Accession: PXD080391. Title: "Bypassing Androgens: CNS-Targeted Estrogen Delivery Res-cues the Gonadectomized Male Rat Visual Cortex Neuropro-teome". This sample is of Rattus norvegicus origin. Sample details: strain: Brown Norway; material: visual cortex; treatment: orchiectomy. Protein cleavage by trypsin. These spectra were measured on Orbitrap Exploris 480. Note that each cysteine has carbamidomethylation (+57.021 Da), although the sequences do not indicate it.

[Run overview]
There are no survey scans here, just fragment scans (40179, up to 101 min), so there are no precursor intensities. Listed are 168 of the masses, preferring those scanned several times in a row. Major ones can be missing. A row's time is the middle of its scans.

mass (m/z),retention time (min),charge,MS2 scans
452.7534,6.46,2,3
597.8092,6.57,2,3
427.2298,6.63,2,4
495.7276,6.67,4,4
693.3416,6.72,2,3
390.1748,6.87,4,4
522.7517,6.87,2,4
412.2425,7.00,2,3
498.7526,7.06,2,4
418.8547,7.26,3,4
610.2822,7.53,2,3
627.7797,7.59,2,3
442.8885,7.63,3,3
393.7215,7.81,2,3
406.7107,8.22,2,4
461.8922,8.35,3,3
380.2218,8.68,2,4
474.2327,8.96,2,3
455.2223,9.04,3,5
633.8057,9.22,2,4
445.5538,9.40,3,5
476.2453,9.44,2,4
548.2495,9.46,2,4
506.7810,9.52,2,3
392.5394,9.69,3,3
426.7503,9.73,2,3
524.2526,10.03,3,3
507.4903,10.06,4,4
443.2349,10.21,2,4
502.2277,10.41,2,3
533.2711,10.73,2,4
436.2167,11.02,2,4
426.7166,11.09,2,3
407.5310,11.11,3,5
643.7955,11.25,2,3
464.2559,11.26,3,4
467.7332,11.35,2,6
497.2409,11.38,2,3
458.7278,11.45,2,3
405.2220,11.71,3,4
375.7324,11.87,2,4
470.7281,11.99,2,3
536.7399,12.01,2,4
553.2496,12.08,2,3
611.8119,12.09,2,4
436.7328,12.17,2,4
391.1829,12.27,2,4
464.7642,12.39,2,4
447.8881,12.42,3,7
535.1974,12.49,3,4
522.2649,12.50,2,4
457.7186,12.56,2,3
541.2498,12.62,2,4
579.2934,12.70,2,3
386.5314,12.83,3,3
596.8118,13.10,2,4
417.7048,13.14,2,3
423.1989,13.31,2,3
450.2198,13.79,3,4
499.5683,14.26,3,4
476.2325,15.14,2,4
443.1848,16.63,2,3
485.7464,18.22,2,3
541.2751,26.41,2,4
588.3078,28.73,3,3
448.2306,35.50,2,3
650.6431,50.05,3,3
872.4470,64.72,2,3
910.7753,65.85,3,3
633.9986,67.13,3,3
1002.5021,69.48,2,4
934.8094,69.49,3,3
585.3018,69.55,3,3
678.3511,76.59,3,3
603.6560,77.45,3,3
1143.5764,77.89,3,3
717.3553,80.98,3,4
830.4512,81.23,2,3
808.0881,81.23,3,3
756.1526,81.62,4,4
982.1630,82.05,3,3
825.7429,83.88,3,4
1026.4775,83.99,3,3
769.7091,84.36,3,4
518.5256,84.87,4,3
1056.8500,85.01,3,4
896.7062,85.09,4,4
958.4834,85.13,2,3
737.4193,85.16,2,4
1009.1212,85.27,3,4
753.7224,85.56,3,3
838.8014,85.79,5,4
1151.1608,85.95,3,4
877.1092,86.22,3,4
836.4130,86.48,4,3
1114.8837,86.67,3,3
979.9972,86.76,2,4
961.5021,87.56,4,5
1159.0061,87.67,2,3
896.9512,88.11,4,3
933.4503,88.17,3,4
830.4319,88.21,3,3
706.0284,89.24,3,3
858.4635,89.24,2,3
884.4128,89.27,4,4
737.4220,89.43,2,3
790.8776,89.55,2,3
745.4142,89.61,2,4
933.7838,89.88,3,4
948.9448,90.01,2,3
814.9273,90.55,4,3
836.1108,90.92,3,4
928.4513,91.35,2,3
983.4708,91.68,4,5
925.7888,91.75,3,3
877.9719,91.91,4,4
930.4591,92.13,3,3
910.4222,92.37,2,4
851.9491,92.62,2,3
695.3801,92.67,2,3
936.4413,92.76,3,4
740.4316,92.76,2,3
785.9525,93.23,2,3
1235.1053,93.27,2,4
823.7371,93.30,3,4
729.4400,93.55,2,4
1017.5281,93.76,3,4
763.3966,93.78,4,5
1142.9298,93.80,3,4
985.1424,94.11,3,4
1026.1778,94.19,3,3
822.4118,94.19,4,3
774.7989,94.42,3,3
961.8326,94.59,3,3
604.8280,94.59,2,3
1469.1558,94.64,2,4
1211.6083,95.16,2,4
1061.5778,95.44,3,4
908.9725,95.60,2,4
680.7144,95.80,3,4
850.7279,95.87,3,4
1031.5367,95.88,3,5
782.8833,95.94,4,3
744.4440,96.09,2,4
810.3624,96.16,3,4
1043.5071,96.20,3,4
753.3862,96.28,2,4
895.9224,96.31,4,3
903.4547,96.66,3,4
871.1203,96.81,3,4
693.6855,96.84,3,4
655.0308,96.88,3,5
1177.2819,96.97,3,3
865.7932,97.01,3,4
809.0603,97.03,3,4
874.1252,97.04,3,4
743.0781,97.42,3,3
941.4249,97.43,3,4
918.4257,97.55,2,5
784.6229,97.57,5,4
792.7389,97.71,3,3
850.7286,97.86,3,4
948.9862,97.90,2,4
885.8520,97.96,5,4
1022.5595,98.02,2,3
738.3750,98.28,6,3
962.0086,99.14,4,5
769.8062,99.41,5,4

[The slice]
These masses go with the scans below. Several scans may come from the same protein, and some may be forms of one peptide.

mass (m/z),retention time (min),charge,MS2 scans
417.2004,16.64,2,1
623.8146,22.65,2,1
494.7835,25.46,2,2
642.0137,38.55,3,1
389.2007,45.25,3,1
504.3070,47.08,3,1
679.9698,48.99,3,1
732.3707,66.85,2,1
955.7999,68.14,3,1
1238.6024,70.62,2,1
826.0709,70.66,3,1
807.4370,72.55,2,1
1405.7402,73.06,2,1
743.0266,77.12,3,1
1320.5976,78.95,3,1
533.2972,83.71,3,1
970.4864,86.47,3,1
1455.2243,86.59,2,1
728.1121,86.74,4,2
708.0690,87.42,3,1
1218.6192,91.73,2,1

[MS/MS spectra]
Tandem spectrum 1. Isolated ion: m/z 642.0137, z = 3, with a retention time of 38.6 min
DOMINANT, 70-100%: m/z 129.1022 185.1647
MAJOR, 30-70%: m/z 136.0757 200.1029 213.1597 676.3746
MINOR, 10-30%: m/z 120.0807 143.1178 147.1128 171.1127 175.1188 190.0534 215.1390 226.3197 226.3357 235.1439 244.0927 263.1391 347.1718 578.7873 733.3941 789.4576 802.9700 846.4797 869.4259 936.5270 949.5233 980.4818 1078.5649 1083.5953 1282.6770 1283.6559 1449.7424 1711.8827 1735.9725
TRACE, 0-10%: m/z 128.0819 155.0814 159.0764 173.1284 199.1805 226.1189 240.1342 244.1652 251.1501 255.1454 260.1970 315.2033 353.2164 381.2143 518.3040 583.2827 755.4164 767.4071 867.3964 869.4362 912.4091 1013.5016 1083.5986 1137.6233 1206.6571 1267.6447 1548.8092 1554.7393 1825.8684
Putative peptide: IVYVNEKEGGPNNHLLK
Match confidence: 0.99
Fragment matches: 129.10 y1-18; 136.08 immonium Y; 147.11 y1; 185.16 a2; 213.16 b2; 244.09 int EGG; 260.20 y2; 846.48 b7; 949.52 y9; 1078.56 y10; 1206.66 y11; 1449.74 y13; 1548.81 y14; 1711.88 y15

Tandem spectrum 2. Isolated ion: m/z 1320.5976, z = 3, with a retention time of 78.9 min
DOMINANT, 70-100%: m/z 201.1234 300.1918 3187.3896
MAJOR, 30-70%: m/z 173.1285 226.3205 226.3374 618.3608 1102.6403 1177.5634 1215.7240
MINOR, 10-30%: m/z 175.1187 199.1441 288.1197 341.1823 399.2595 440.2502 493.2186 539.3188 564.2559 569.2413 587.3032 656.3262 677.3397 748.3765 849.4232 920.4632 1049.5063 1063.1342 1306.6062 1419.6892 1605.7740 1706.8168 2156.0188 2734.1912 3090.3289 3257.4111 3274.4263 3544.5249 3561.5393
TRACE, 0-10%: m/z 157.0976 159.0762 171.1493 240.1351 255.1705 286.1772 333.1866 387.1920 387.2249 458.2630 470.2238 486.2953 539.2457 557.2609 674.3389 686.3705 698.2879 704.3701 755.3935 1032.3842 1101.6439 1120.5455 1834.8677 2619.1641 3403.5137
Putative peptide: TVVVSAESPPQMDESSCPSHQTWLEGAEATALACSAR
Match confidence: 0.99
Fragment matches: 159.08 int SA; 171.15 int VV-28; 173.13 a2; 175.12 y1; 199.14 int VV; 201.12 b2; 286.18 int VVS; 288.12 int SAE; 300.19 b3; 333.19 y3; 399.26 b4; 486.30 b5; 493.22 y4; 539.32 b6-18; 564.26 y5; 569.24 int PPQMD; 677.34 y6; 686.37 b7; 748.38 y7; 755.39 b8-18; 849.42 y8; 920.46 y9; 1049.51 y10; 1120.55 y11; 1177.56 y12; 1306.61 y13; 1419.69 y14; 1605.77 y15; 1706.82 y16; 1834.87 y17; 2156.02 y20; 2619.16 y24; 2734.19 y25; 3090.33 y28; 3187.39 y29; 3257.41 y30-17; 3274.43 y30; 3544.52 y33-17; 3561.54 y33

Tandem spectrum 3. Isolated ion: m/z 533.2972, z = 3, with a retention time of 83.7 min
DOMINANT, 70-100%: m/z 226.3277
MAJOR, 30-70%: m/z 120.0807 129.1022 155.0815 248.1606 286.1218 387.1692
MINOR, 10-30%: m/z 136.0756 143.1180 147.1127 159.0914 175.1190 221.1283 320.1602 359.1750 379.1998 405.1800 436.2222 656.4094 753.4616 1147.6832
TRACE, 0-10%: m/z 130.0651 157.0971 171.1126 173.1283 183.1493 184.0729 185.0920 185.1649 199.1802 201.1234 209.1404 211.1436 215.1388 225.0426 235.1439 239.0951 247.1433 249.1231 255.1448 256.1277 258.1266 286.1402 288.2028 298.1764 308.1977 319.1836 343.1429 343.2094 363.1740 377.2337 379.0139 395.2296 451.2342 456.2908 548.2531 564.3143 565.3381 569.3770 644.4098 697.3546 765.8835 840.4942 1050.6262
Putative peptide: TFAMPPLSPSLIAPR
Match confidence: 0.99
Fragment matches: 120.08 immonium F; 175.12 y1; 221.13 a2; 249.12 b2; 255.14 y2-17; 298.18 int PLS; 308.20 int PPL; 320.16 b3; 343.21 y3; 377.23 y7(2+); 395.23 int PPLS; 456.29 y4; 548.25 b5; 565.34 y11-18(2+); 569.38 y5; 656.41 y6; 753.46 y7; 840.49 y8; 1050.63 y10; 1147.68 y11

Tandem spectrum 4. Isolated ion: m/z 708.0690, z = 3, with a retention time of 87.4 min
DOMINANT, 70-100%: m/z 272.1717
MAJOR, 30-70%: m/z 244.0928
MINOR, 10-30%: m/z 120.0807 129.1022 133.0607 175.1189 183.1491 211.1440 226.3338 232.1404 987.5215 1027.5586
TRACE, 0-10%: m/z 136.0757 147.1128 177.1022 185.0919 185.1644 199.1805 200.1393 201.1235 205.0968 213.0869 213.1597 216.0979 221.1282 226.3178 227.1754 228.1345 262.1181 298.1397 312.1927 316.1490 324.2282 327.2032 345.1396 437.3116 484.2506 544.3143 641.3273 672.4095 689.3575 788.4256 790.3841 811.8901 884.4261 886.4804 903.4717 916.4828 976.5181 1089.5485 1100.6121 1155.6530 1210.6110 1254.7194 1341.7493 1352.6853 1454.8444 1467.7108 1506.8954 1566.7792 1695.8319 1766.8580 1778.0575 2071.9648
Putative peptide: DQTPLILSVKPSFLVPDPR
Match confidence: 0.99
Fragment matches: 120.08 immonium F; 175.12 y1; 183.15 int PL-28; 185.09 int PS; 185.16 int LV-28; 199.18 int LI-28; 201.12 int LS; 211.14 int PL; 213.09 int PD; 213.16 int LV; 216.10 a2; 227.18 int LI; 244.09 b2; 272.17 y2; 312.19 int TPL; 324.23 int PLI; 345.14 b3; 437.31 int PLIL; 484.25 y4; 544.31 int PSFLV; 1027.56 y9; 1155.65 y10; 1254.72 y11; 1341.75 y12; 1454.84 y13; 1778.06 y16

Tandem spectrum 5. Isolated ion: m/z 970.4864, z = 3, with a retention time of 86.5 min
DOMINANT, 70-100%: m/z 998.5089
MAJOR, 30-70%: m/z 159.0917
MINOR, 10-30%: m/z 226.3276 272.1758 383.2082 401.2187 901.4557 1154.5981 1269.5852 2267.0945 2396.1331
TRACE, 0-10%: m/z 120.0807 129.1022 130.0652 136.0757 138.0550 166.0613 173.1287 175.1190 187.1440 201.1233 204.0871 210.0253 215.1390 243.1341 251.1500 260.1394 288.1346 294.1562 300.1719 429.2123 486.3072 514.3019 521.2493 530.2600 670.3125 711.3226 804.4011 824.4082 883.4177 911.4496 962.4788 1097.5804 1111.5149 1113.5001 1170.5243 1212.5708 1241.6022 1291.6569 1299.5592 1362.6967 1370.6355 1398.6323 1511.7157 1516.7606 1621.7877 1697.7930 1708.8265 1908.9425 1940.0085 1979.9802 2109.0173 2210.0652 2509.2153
Putative peptide: ITWLEGTEASLSCVAHGVPPPSVSCVR
Match confidence: 0.90
Fragment matches: 159.09 immonium W; 173.13 int SL-28; 175.12 y1; 187.14 a2; 201.12 int SL; 215.14 b2; 243.13 int LE; 260.14 int TW-28; 272.18 int WL-28; 288.13 int TW; 294.16 int HGV; 300.17 int WL; 383.21 b3-18; 401.22 b3; 429.21 int WLE; 486.31 a4; 514.30 b4; 521.25 y4; 530.26 int TWLE; 804.40 y7; 901.46 y8; 911.45 y17(2+); 998.51 y9; 1097.58 y10; 1154.60 y11; 1291.66 y12; 1362.70 y13; 1621.79 y15; 1708.83 y16; 1908.94 y18; 1979.98 y19; 2109.02 y20; 2210.07 y21; 2267.09 y22; 2396.13 y23; 2509.22 y24

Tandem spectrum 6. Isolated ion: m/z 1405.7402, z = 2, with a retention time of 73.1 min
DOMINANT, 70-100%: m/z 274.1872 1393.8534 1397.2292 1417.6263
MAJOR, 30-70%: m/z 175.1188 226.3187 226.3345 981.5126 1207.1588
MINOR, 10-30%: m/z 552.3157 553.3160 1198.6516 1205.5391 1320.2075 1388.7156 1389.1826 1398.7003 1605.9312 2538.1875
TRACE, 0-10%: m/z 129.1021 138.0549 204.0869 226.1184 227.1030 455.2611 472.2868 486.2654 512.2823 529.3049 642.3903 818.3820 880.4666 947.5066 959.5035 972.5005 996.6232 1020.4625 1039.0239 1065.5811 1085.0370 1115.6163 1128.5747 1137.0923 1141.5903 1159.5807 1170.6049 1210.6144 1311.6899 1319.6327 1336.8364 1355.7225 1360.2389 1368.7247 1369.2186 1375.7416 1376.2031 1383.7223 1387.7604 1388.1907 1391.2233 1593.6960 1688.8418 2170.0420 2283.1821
Putative peptide: GNPEPSVHCARPDGGAVLALGLLGPVTR
Match confidence: 0.90
Fragment matches: 175.12 y1; 227.10 int PE; 455.26 y4-17; 472.29 y4; 512.28 y5-17; 529.30 y5; 642.39 y6; 818.38 b8; 996.62 y10; 1065.58 y21(2+); 1085.04 b22(2+); 1141.59 b23(2+); 1198.65 y24-17(2+); 1205.54 b11; 1207.16 y24(2+); 1311.69 y26-17(2+); 1320.21 y26(2+); 1336.84 y14; 1368.72 y27-17(2+); 1369.22 y27-17(2+)+i; 1393.85 y15; 1397.23 precursor-17(2+); 1417.63 b13; 1605.93 y17

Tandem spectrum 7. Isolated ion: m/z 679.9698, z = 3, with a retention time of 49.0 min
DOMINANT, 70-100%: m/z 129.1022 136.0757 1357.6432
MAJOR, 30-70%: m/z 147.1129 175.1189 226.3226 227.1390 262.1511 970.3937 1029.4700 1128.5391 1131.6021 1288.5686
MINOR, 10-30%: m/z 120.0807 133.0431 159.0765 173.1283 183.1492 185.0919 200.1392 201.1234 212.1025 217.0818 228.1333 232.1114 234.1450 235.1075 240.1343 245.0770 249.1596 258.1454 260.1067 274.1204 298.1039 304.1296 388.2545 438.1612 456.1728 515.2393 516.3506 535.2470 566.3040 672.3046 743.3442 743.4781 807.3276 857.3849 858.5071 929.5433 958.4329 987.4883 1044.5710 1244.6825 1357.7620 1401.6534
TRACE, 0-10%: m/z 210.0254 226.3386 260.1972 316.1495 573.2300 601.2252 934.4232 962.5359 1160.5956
Putative peptide: EDAGTYLCVATNAHGTDSR
Match confidence: 0.99
Fragment matches: 133.04 immonium C(cam); 136.08 immonium Y; 175.12 y1; 217.08 a2; 245.08 b2; 262.15 y2; 298.10 b3-18; 456.17 b5-18; 515.24 y10(2+); 535.25 y5; 672.30 y6; 743.34 y7; 857.38 y8; 958.43 y9; 1029.47 y10; 1128.54 y11; 1288.57 y12; 1401.65 y13

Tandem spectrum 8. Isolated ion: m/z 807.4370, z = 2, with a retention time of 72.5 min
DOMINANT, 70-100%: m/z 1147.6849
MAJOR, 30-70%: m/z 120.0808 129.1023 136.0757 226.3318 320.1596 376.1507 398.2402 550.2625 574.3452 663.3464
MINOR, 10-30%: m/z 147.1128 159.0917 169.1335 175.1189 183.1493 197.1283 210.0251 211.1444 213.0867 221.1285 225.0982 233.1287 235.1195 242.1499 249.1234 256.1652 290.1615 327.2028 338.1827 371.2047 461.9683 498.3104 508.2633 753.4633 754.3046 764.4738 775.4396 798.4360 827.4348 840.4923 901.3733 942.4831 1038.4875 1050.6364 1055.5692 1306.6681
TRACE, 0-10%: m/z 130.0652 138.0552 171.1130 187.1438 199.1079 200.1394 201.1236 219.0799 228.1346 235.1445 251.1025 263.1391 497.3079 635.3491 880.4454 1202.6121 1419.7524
Against scan 3, this peptide measures about 15.99 Da heavier. Recurring here: that scan's b2, b3, y1, y7, y8, y10 and y11.
Putative peptide: TFAM(+15.99)PPLSPSLIAPR
Match confidence: 0.99
Fragment matches: 120.08 immonium F; 175.12 y1; 221.13 a2; 249.12 b2; 320.16 b3; 574.35 y11(2+); 753.46 y7; 775.44 precursor-64(2+); 798.44 precursor-18(2+); 840.49 y8; 1050.64 y10; 1147.68 y11

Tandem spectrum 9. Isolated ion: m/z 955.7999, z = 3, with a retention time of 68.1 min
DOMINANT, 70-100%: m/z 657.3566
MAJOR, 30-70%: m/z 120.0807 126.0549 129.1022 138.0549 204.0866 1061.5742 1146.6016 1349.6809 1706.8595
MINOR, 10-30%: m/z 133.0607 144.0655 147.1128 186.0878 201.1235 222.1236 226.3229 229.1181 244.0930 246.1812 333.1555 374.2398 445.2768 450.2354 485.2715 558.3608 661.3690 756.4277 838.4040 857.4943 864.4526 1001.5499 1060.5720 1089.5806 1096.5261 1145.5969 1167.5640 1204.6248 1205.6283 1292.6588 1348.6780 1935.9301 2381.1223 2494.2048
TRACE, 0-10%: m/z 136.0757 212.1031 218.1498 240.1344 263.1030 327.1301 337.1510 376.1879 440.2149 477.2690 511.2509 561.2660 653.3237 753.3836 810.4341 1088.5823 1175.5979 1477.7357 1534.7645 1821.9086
Putative peptide: DQKLSELDDRADALQAGASQFETSAAK
Match confidence: 0.90
Fragment matches: 120.08 immonium F; 129.10 y1-18; 147.11 y1; 201.12 y2-17; 218.15 y2; 244.09 b2; 477.27 y5; 485.27 b4; 511.25 y10-18(2+); 753.38 y7; 1096.53 y11; 1167.56 y12; 1821.91 y18; 2381.12 y23; 2494.20 y24

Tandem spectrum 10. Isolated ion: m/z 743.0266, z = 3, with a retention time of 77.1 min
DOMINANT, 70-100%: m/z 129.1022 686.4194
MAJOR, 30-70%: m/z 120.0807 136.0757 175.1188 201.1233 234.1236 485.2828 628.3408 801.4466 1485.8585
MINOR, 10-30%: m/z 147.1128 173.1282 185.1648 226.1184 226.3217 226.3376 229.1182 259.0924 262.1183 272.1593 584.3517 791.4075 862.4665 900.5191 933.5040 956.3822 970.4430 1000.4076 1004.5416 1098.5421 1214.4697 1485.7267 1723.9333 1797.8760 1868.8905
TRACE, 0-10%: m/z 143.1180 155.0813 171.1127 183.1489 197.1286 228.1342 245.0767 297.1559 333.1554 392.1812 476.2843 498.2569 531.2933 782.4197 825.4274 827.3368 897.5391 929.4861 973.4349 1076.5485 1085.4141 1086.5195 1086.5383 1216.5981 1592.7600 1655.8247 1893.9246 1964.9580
Putative peptide: DGVYSTWETKNTTTASNPVR
Match confidence: 0.35
Other contenders: NFATSLYSMIKGDTSGDYKK via the M+1 peak - 0.20
Another sequence also explains some of the peaks.
Fragment matches (best match): 136.08 immonium Y; 175.12 y1; 485.28 y4; 929.49 y9-17

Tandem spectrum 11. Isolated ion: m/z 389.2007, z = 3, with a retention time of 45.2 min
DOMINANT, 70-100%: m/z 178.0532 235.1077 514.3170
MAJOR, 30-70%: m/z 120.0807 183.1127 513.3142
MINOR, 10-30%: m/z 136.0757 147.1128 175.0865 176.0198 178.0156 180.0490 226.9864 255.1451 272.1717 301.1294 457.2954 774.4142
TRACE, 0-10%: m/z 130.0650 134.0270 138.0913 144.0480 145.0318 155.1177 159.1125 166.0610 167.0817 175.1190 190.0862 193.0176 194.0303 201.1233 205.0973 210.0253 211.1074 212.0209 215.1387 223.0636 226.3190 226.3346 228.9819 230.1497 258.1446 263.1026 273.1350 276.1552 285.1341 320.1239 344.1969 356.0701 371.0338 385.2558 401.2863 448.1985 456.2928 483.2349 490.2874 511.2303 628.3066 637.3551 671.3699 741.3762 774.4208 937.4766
Putative peptide: EVYHFTLEK
Match confidence: 0.99
Fragment matches: 120.08 immonium F; 136.08 immonium Y; 147.11 y1; 201.12 a2; 211.11 b2-18; 258.14 y2-18; 276.16 y2; 490.29 y4; 511.23 b4-18; 637.36 y5; 774.41 y6; 937.48 y7
Another precursor seems to contribute: DFGAIPR [z=2] - 175.12 y1; 263.10 b2; 272.17 y2; 320.12 b3; 385.26 y3; 456.29 y4; 513.31 y5

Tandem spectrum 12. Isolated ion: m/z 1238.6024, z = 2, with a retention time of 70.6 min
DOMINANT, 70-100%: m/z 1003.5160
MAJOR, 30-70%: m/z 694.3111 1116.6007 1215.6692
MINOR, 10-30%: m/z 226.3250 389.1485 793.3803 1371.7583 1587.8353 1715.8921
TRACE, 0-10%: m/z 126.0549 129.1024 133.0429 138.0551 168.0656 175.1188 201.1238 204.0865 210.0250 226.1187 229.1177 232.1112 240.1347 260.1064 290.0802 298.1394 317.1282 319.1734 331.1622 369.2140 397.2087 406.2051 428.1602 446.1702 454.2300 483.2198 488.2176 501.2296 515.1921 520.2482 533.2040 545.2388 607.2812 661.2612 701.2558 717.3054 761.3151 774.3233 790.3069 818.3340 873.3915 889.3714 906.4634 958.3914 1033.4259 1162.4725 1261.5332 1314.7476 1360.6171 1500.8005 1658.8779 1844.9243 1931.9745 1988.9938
Putative peptide: VECVGSEGASEGVVLPLVSSNSGSR
Match confidence: 0.99
Fragment matches: 133.04 immonium C(cam); 175.12 y1; 201.12 a2; 229.12 b2; 232.11 int CV-28; 260.11 int CV; 290.08 int EC; 317.13 int CVG; 319.17 y3; 389.15 b3; 406.21 y4; 446.17 int ECVG; 488.22 b4; 520.25 y5; 545.24 b5; 607.28 y6; 694.31 y7; 761.32 b7; 793.38 y8; 818.33 b8; 889.37 b9; 906.46 y9; 958.39 b10-18; 1003.52 y10; 1116.60 y11; 1162.47 b12; 1215.67 y12; 1261.53 b13; 1314.75 y13; 1360.62 b14; 1371.76 y14; 1500.80 y15; 1587.84 y16; 1658.88 y17; 1715.89 y18; 1844.92 y19; 1931.97 y20; 1988.99 y21

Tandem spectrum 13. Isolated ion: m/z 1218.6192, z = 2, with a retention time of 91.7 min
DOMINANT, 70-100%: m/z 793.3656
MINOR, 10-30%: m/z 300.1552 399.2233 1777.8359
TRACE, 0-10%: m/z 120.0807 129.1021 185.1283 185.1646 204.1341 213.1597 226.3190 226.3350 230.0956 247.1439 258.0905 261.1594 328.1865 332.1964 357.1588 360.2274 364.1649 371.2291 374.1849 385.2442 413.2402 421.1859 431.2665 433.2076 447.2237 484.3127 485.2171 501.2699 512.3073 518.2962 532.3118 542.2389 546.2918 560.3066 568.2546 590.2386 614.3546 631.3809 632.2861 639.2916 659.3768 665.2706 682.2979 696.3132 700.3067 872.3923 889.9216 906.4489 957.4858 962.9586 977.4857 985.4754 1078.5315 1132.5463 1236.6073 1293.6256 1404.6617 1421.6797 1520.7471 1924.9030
Putative peptide: EFTPSELLLIGEAAFPVM(+15.99)VNDK
Match confidence: 0.60
Other contenders: KTQAAAAAAAGRNSGNVTNSYGIGGK via the M+1 peak - 0.10
Another sequence also explains some of the peaks.
Fragment matches (best match): 120.08 immonium F; 129.10 y1-18; 1236.61 y11; 1293.63 y12
Another precursor seems to contribute: VLDALFPCVQGGTTAIPGAFGCGK [z=2] - 204.13 y2; 213.16 b2; 328.19 b3; 364.16 y3; 399.22 b4; 421.19 y4; 512.31 b5; 568.25 y5; 639.29 y6; 659.38 b6; 696.31 y7; 793.37 y8; 906.45 y9; 977.49 y10; 1078.53 y11; 1421.68 y15; 1520.75 y16; 1777.84 y18; 1924.90 y19

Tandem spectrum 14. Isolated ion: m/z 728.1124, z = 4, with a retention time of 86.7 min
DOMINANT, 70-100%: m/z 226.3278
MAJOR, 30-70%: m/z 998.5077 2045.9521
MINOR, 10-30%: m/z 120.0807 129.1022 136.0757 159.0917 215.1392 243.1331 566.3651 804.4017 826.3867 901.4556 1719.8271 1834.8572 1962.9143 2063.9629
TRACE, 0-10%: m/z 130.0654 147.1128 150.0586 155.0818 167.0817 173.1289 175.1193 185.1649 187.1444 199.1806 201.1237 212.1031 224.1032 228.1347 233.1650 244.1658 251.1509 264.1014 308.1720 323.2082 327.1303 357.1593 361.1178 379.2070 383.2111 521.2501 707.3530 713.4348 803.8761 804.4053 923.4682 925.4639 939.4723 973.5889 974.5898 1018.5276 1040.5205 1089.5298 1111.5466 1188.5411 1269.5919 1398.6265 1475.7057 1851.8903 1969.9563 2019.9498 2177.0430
Same neutral mass as scan 5, at another charge and at about the same time. Shared peaks include scan 5's b2, y1, y4, y7, y8 and y9.
Putative peptide: ITWLEGTEASLSCVAHGVPPPSVSCVR
Match confidence: 0.90
Fragment matches: 159.09 immonium W; 175.12 y1; 187.14 a2; 215.14 b2; 308.17 int VAH; 383.21 b3-18; 521.25 y4; 707.35 y6; 804.40 y7; 901.46 y8; 998.51 y9
Another precursor seems to contribute: CPVPELLGGPSVFIFPPKPK [z=3] - 147.11 y1; 244.17 y2; 357.16 b3; 566.37 y5; 713.43 y6; 923.47 b9; 973.59 y8

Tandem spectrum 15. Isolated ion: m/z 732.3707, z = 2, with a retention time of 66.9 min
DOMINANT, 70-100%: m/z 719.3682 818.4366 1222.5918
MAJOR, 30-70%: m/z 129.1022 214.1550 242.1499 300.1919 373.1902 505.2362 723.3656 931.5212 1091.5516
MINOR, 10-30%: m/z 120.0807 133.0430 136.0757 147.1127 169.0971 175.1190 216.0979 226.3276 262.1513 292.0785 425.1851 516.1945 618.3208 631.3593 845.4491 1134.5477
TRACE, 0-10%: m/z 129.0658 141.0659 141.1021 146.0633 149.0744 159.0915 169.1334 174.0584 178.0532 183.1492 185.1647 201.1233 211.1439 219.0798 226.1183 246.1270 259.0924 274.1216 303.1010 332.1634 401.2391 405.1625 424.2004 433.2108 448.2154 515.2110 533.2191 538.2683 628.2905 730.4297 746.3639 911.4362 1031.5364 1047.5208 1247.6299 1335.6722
Putative peptide: QLMCIVTLGGESR
Match confidence: 0.99
Fragment matches: 133.04 immonium C(cam); 175.12 y1; 201.12 int VT; 214.16 a2; 242.15 b2; 246.13 int CI-28; 262.15 y2; 274.12 int CI; 292.08 int MC; 373.19 b3; 405.16 int LMC; 448.22 y4; 505.24 y5; 515.21 b4-18; 516.19 b4-17; 533.22 b4; 618.32 y6; 628.29 b5-18; 719.37 y7; 723.37 precursor-18(2+); 818.44 y8; 931.52 y9; 1091.55 y10; 1222.59 y11; 1335.67 y12

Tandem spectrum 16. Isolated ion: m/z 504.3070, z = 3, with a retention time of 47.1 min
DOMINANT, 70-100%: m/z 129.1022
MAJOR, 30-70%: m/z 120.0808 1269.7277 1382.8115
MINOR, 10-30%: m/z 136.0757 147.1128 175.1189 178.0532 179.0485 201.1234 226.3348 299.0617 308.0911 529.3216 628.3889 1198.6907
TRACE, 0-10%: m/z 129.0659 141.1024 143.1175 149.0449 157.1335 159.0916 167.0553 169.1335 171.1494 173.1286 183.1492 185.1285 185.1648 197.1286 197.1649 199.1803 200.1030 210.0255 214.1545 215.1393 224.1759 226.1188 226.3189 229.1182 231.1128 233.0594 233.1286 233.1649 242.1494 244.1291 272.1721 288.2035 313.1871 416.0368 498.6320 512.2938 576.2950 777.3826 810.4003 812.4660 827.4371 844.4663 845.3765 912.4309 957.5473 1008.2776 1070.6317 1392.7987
Putative peptide: KLAQLLSEVPTRR
Match confidence: 0.99
Fragment matches: 175.12 y1; 224.18 b2-18; 313.19 int LAQ; 498.63 precursor-17(3+); 512.29 y4-17; 529.32 y4; 628.39 y5; 827.44 y7-17; 844.47 y7; 957.55 y8; 1070.63 y9; 1198.69 y10; 1269.73 y11; 1382.81 y12

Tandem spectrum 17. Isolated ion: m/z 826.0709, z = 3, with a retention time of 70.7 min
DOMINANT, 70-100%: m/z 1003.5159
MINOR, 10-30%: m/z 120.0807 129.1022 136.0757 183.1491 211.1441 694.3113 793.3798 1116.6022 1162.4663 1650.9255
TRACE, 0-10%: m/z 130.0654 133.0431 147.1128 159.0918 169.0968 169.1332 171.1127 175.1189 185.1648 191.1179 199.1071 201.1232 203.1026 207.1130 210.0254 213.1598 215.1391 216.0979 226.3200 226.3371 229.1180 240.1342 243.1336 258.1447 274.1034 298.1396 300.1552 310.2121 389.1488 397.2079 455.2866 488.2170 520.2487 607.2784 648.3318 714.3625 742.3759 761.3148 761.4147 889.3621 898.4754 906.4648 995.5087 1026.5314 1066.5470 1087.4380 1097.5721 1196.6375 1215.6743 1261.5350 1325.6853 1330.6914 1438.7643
The same neutral mass as scan 12, at another charge and at about the same time. Recurring here: scan 12's y5, y6, y7, y8, y9, y10, y11 and y12.
Putative peptide: VECVGSEGASEGVVLPLVSSNSGSR
Match confidence: 0.99
Fragment matches: 133.04 immonium C(cam); 175.12 y1; 183.15 int LP-28; 185.16 int VL-28; 201.12 a2; 211.14 int LP; 213.16 int VL; 216.10 int GAS; 229.12 b2; 274.10 int GSE; 310.21 int VLP; 389.15 b3; 488.22 b4; 520.25 y5; 607.28 y6; 694.31 y7; 761.31 b7; 793.38 y8; 906.46 y9; 1003.52 y10; 1087.44 b11-18; 1116.60 y11; 1162.47 b12; 1215.67 y12; 1261.54 b13

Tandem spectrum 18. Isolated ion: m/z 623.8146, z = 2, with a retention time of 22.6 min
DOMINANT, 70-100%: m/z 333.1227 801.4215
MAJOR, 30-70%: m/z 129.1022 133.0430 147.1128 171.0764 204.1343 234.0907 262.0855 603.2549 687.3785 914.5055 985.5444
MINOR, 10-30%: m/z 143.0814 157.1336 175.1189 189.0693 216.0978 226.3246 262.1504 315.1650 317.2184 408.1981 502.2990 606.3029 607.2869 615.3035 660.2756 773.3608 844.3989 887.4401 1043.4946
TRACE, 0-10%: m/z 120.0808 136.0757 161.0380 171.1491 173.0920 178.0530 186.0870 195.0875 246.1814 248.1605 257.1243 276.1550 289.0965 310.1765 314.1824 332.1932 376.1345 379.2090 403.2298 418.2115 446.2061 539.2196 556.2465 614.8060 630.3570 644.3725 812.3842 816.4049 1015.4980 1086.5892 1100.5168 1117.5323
Putative peptide: CTAINGQGQAVK
Match confidence: 0.99
Fragment matches: 129.10 y1-18; 133.04 a1; 147.11 y1; 173.09 int TA; 186.09 int GQ; 234.09 a2; 246.18 y2; 257.12 int GQA; 262.09 b2; 317.22 y3; 333.12 b3; 418.21 a4; 446.21 b4; 502.30 y5; 614.81 precursor-18(2+); 615.30 precursor-17(2+); 630.36 y6; 687.38 y7; 801.42 y8; 914.51 y9; 985.54 y10; 1086.59 y11; 1100.52 b11

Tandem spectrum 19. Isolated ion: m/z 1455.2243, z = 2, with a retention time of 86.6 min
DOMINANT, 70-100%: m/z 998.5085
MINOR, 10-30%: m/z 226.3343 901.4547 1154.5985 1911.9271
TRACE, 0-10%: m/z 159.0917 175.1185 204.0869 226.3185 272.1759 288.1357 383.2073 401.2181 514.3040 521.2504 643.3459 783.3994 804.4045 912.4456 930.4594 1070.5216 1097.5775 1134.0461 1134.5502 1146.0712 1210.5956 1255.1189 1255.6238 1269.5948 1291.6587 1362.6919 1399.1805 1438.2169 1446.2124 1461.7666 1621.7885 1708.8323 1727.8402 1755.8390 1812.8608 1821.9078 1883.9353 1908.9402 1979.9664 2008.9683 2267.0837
The same neutral mass as scan 5, in a different charge state and at about the same time. Recurring here: scan 5's y11, y12, y13, y15, y16, y18, y19 and y22.
Putative peptide: ITWLEGTEASLSCVAHGVPPPSVSCVR
Match confidence: 0.99
Fragment matches: 159.09 immonium W; 175.12 y1; 288.14 int TW; 383.21 b3-18; 401.22 b3; 514.30 b4; 521.25 y4; 643.35 b5; 783.40 b7-18; 804.40 y7; 901.45 y8; 912.45 b8-18; 930.46 b8; 998.51 y9; 1070.52 b10-18; 1097.58 y10; 1134.05 y22(2+); 1134.55 y22(2+)+i; 1154.60 y11; 1255.12 y24(2+); 1255.62 y24(2+)+i; 1291.66 y12; 1362.69 y13; 1446.21 precursor-18(2+); 1461.77 y14; 1621.79 y15; 1708.83 y16; 1727.84 a16; 1755.84 b16; 1812.86 b17; 1821.91 y17; 1883.94 a18; 1908.94 y18; 1911.93 b18; 1979.97 y19; 2008.97 b19; 2267.08 y22

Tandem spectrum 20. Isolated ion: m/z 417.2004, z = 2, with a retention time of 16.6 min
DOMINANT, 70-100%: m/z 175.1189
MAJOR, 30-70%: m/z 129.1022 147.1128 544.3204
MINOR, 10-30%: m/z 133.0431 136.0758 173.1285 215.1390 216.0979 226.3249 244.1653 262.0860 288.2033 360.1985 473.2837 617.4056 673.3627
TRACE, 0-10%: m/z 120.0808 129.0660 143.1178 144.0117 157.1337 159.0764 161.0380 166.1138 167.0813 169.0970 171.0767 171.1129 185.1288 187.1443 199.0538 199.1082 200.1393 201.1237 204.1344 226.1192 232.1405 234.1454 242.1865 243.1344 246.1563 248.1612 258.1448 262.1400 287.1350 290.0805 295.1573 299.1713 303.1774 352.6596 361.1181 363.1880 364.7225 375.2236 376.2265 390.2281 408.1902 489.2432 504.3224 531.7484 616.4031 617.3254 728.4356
Putative peptide: CEAINAR
Match confidence: 0.99
Fragment matches: 133.04 a1; 175.12 y1; 246.16 y2; 262.09 a2; 290.08 b2; 299.17 int AIN; 360.20 y3; 361.12 b3; 473.28 y4; 544.32 y5; 673.36 y6

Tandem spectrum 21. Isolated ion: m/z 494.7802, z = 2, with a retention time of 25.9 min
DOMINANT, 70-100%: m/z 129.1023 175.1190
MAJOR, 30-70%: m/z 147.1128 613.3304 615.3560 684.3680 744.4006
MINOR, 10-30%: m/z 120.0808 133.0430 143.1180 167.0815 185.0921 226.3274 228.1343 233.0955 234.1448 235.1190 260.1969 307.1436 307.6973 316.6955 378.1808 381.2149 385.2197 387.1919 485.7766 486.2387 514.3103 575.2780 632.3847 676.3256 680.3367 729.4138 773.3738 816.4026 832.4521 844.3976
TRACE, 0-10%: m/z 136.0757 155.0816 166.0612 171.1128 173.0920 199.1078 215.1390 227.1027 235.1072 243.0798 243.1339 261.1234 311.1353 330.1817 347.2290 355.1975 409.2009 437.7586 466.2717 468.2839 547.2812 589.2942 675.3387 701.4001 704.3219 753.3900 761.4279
Putative peptide: GGLETSLRR
Match confidence: 0.99
Fragment matches: 175.12 y1; 228.13 b3; 316.70 y5(2+); 381.21 y6(2+); 437.76 y7(2+); 466.27 y8(2+); 485.78 precursor-18(2+); 514.31 y4-17; 615.36 y5-17; 632.38 y5; 744.40 y6-17; 761.43 y6

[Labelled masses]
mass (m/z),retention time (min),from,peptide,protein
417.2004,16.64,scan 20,CEAINAR,Icam5
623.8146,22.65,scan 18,CTAINGQGQAVK,Icam5
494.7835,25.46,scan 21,GGLETSLRR,Icam5
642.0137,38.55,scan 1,IVYVNEKEGGPNNHLLK,Cpe
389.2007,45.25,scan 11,EVYHFTLEK,Cops4
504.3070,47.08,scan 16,KLAQLLSEVPTRR,KIAA1549 homolog (D3Z9D0)
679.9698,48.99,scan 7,EDAGTYLCVATNAHGTDSR,Icam5
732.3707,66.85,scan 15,QLMCIVTLGGESR,Icam5
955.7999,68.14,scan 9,DQKLSELDDRADALQAGASQFETSAAK,Vamp2 (or a close relative)
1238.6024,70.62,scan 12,VECVGSEGASEGVVLPLVSSNSGSR,Icam5
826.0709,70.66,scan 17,VECVGSEGASEGVVLPLVSSNSGSR,Icam5
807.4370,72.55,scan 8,TFAM(+15.99)PPLSPSLIAPR,Icam5
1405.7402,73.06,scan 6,GNPEPSVHCARPDGGAVLALGLLGPVTR,Icam5
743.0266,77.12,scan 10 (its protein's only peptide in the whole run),DGVYSTWETKNTTTASNPVR (only a guess),"Ptprh, if the peptide is right (rests on one peptide)"
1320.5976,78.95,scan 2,TVVVSAESPPQMDESSCPSHQTWLEGAEATALACSAR,Icam5
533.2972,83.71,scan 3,TFAMPPLSPSLIAPR,Icam5
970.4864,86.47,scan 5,ITWLEGTEASLSCVAHGVPPPSVSCVR,Icam5
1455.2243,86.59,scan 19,ITWLEGTEASLSCVAHGVPPPSVSCVR,Icam5
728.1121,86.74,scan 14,ITWLEGTEASLSCVAHGVPPPSVSCVR,Icam5
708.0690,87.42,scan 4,DQTPLILSVKPSFLVPDPR,KIAA1549 homolog (D3Z9D0)
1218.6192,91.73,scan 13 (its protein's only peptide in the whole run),EFTPSELLLIGEAAFPVM(+15.99)VNDK (uncertain),"Tcaf2c, if the peptide is right (rests on one peptide)"

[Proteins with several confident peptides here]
- Scans 2, 3, 5, 6, 7, 8, 12, 14, 15, 17, 18, 19, 20 and 21: 10 peptides of Intercellular adhesion molecule 5 (Icam5, D4A435). These scans cover residues 65-73, 223-237, 299-311, 435-462, 470-481, 502-528, 551-557, 605-629, 656-692 and 717-735 of its 917 residues.
- Scans 4 and 16: 2 peptides of KIAA1549 homolog (Kiaa1549, D3Z9D0). These scans cover residues 1012-1030 and 1181-1193 of its 1937 residues.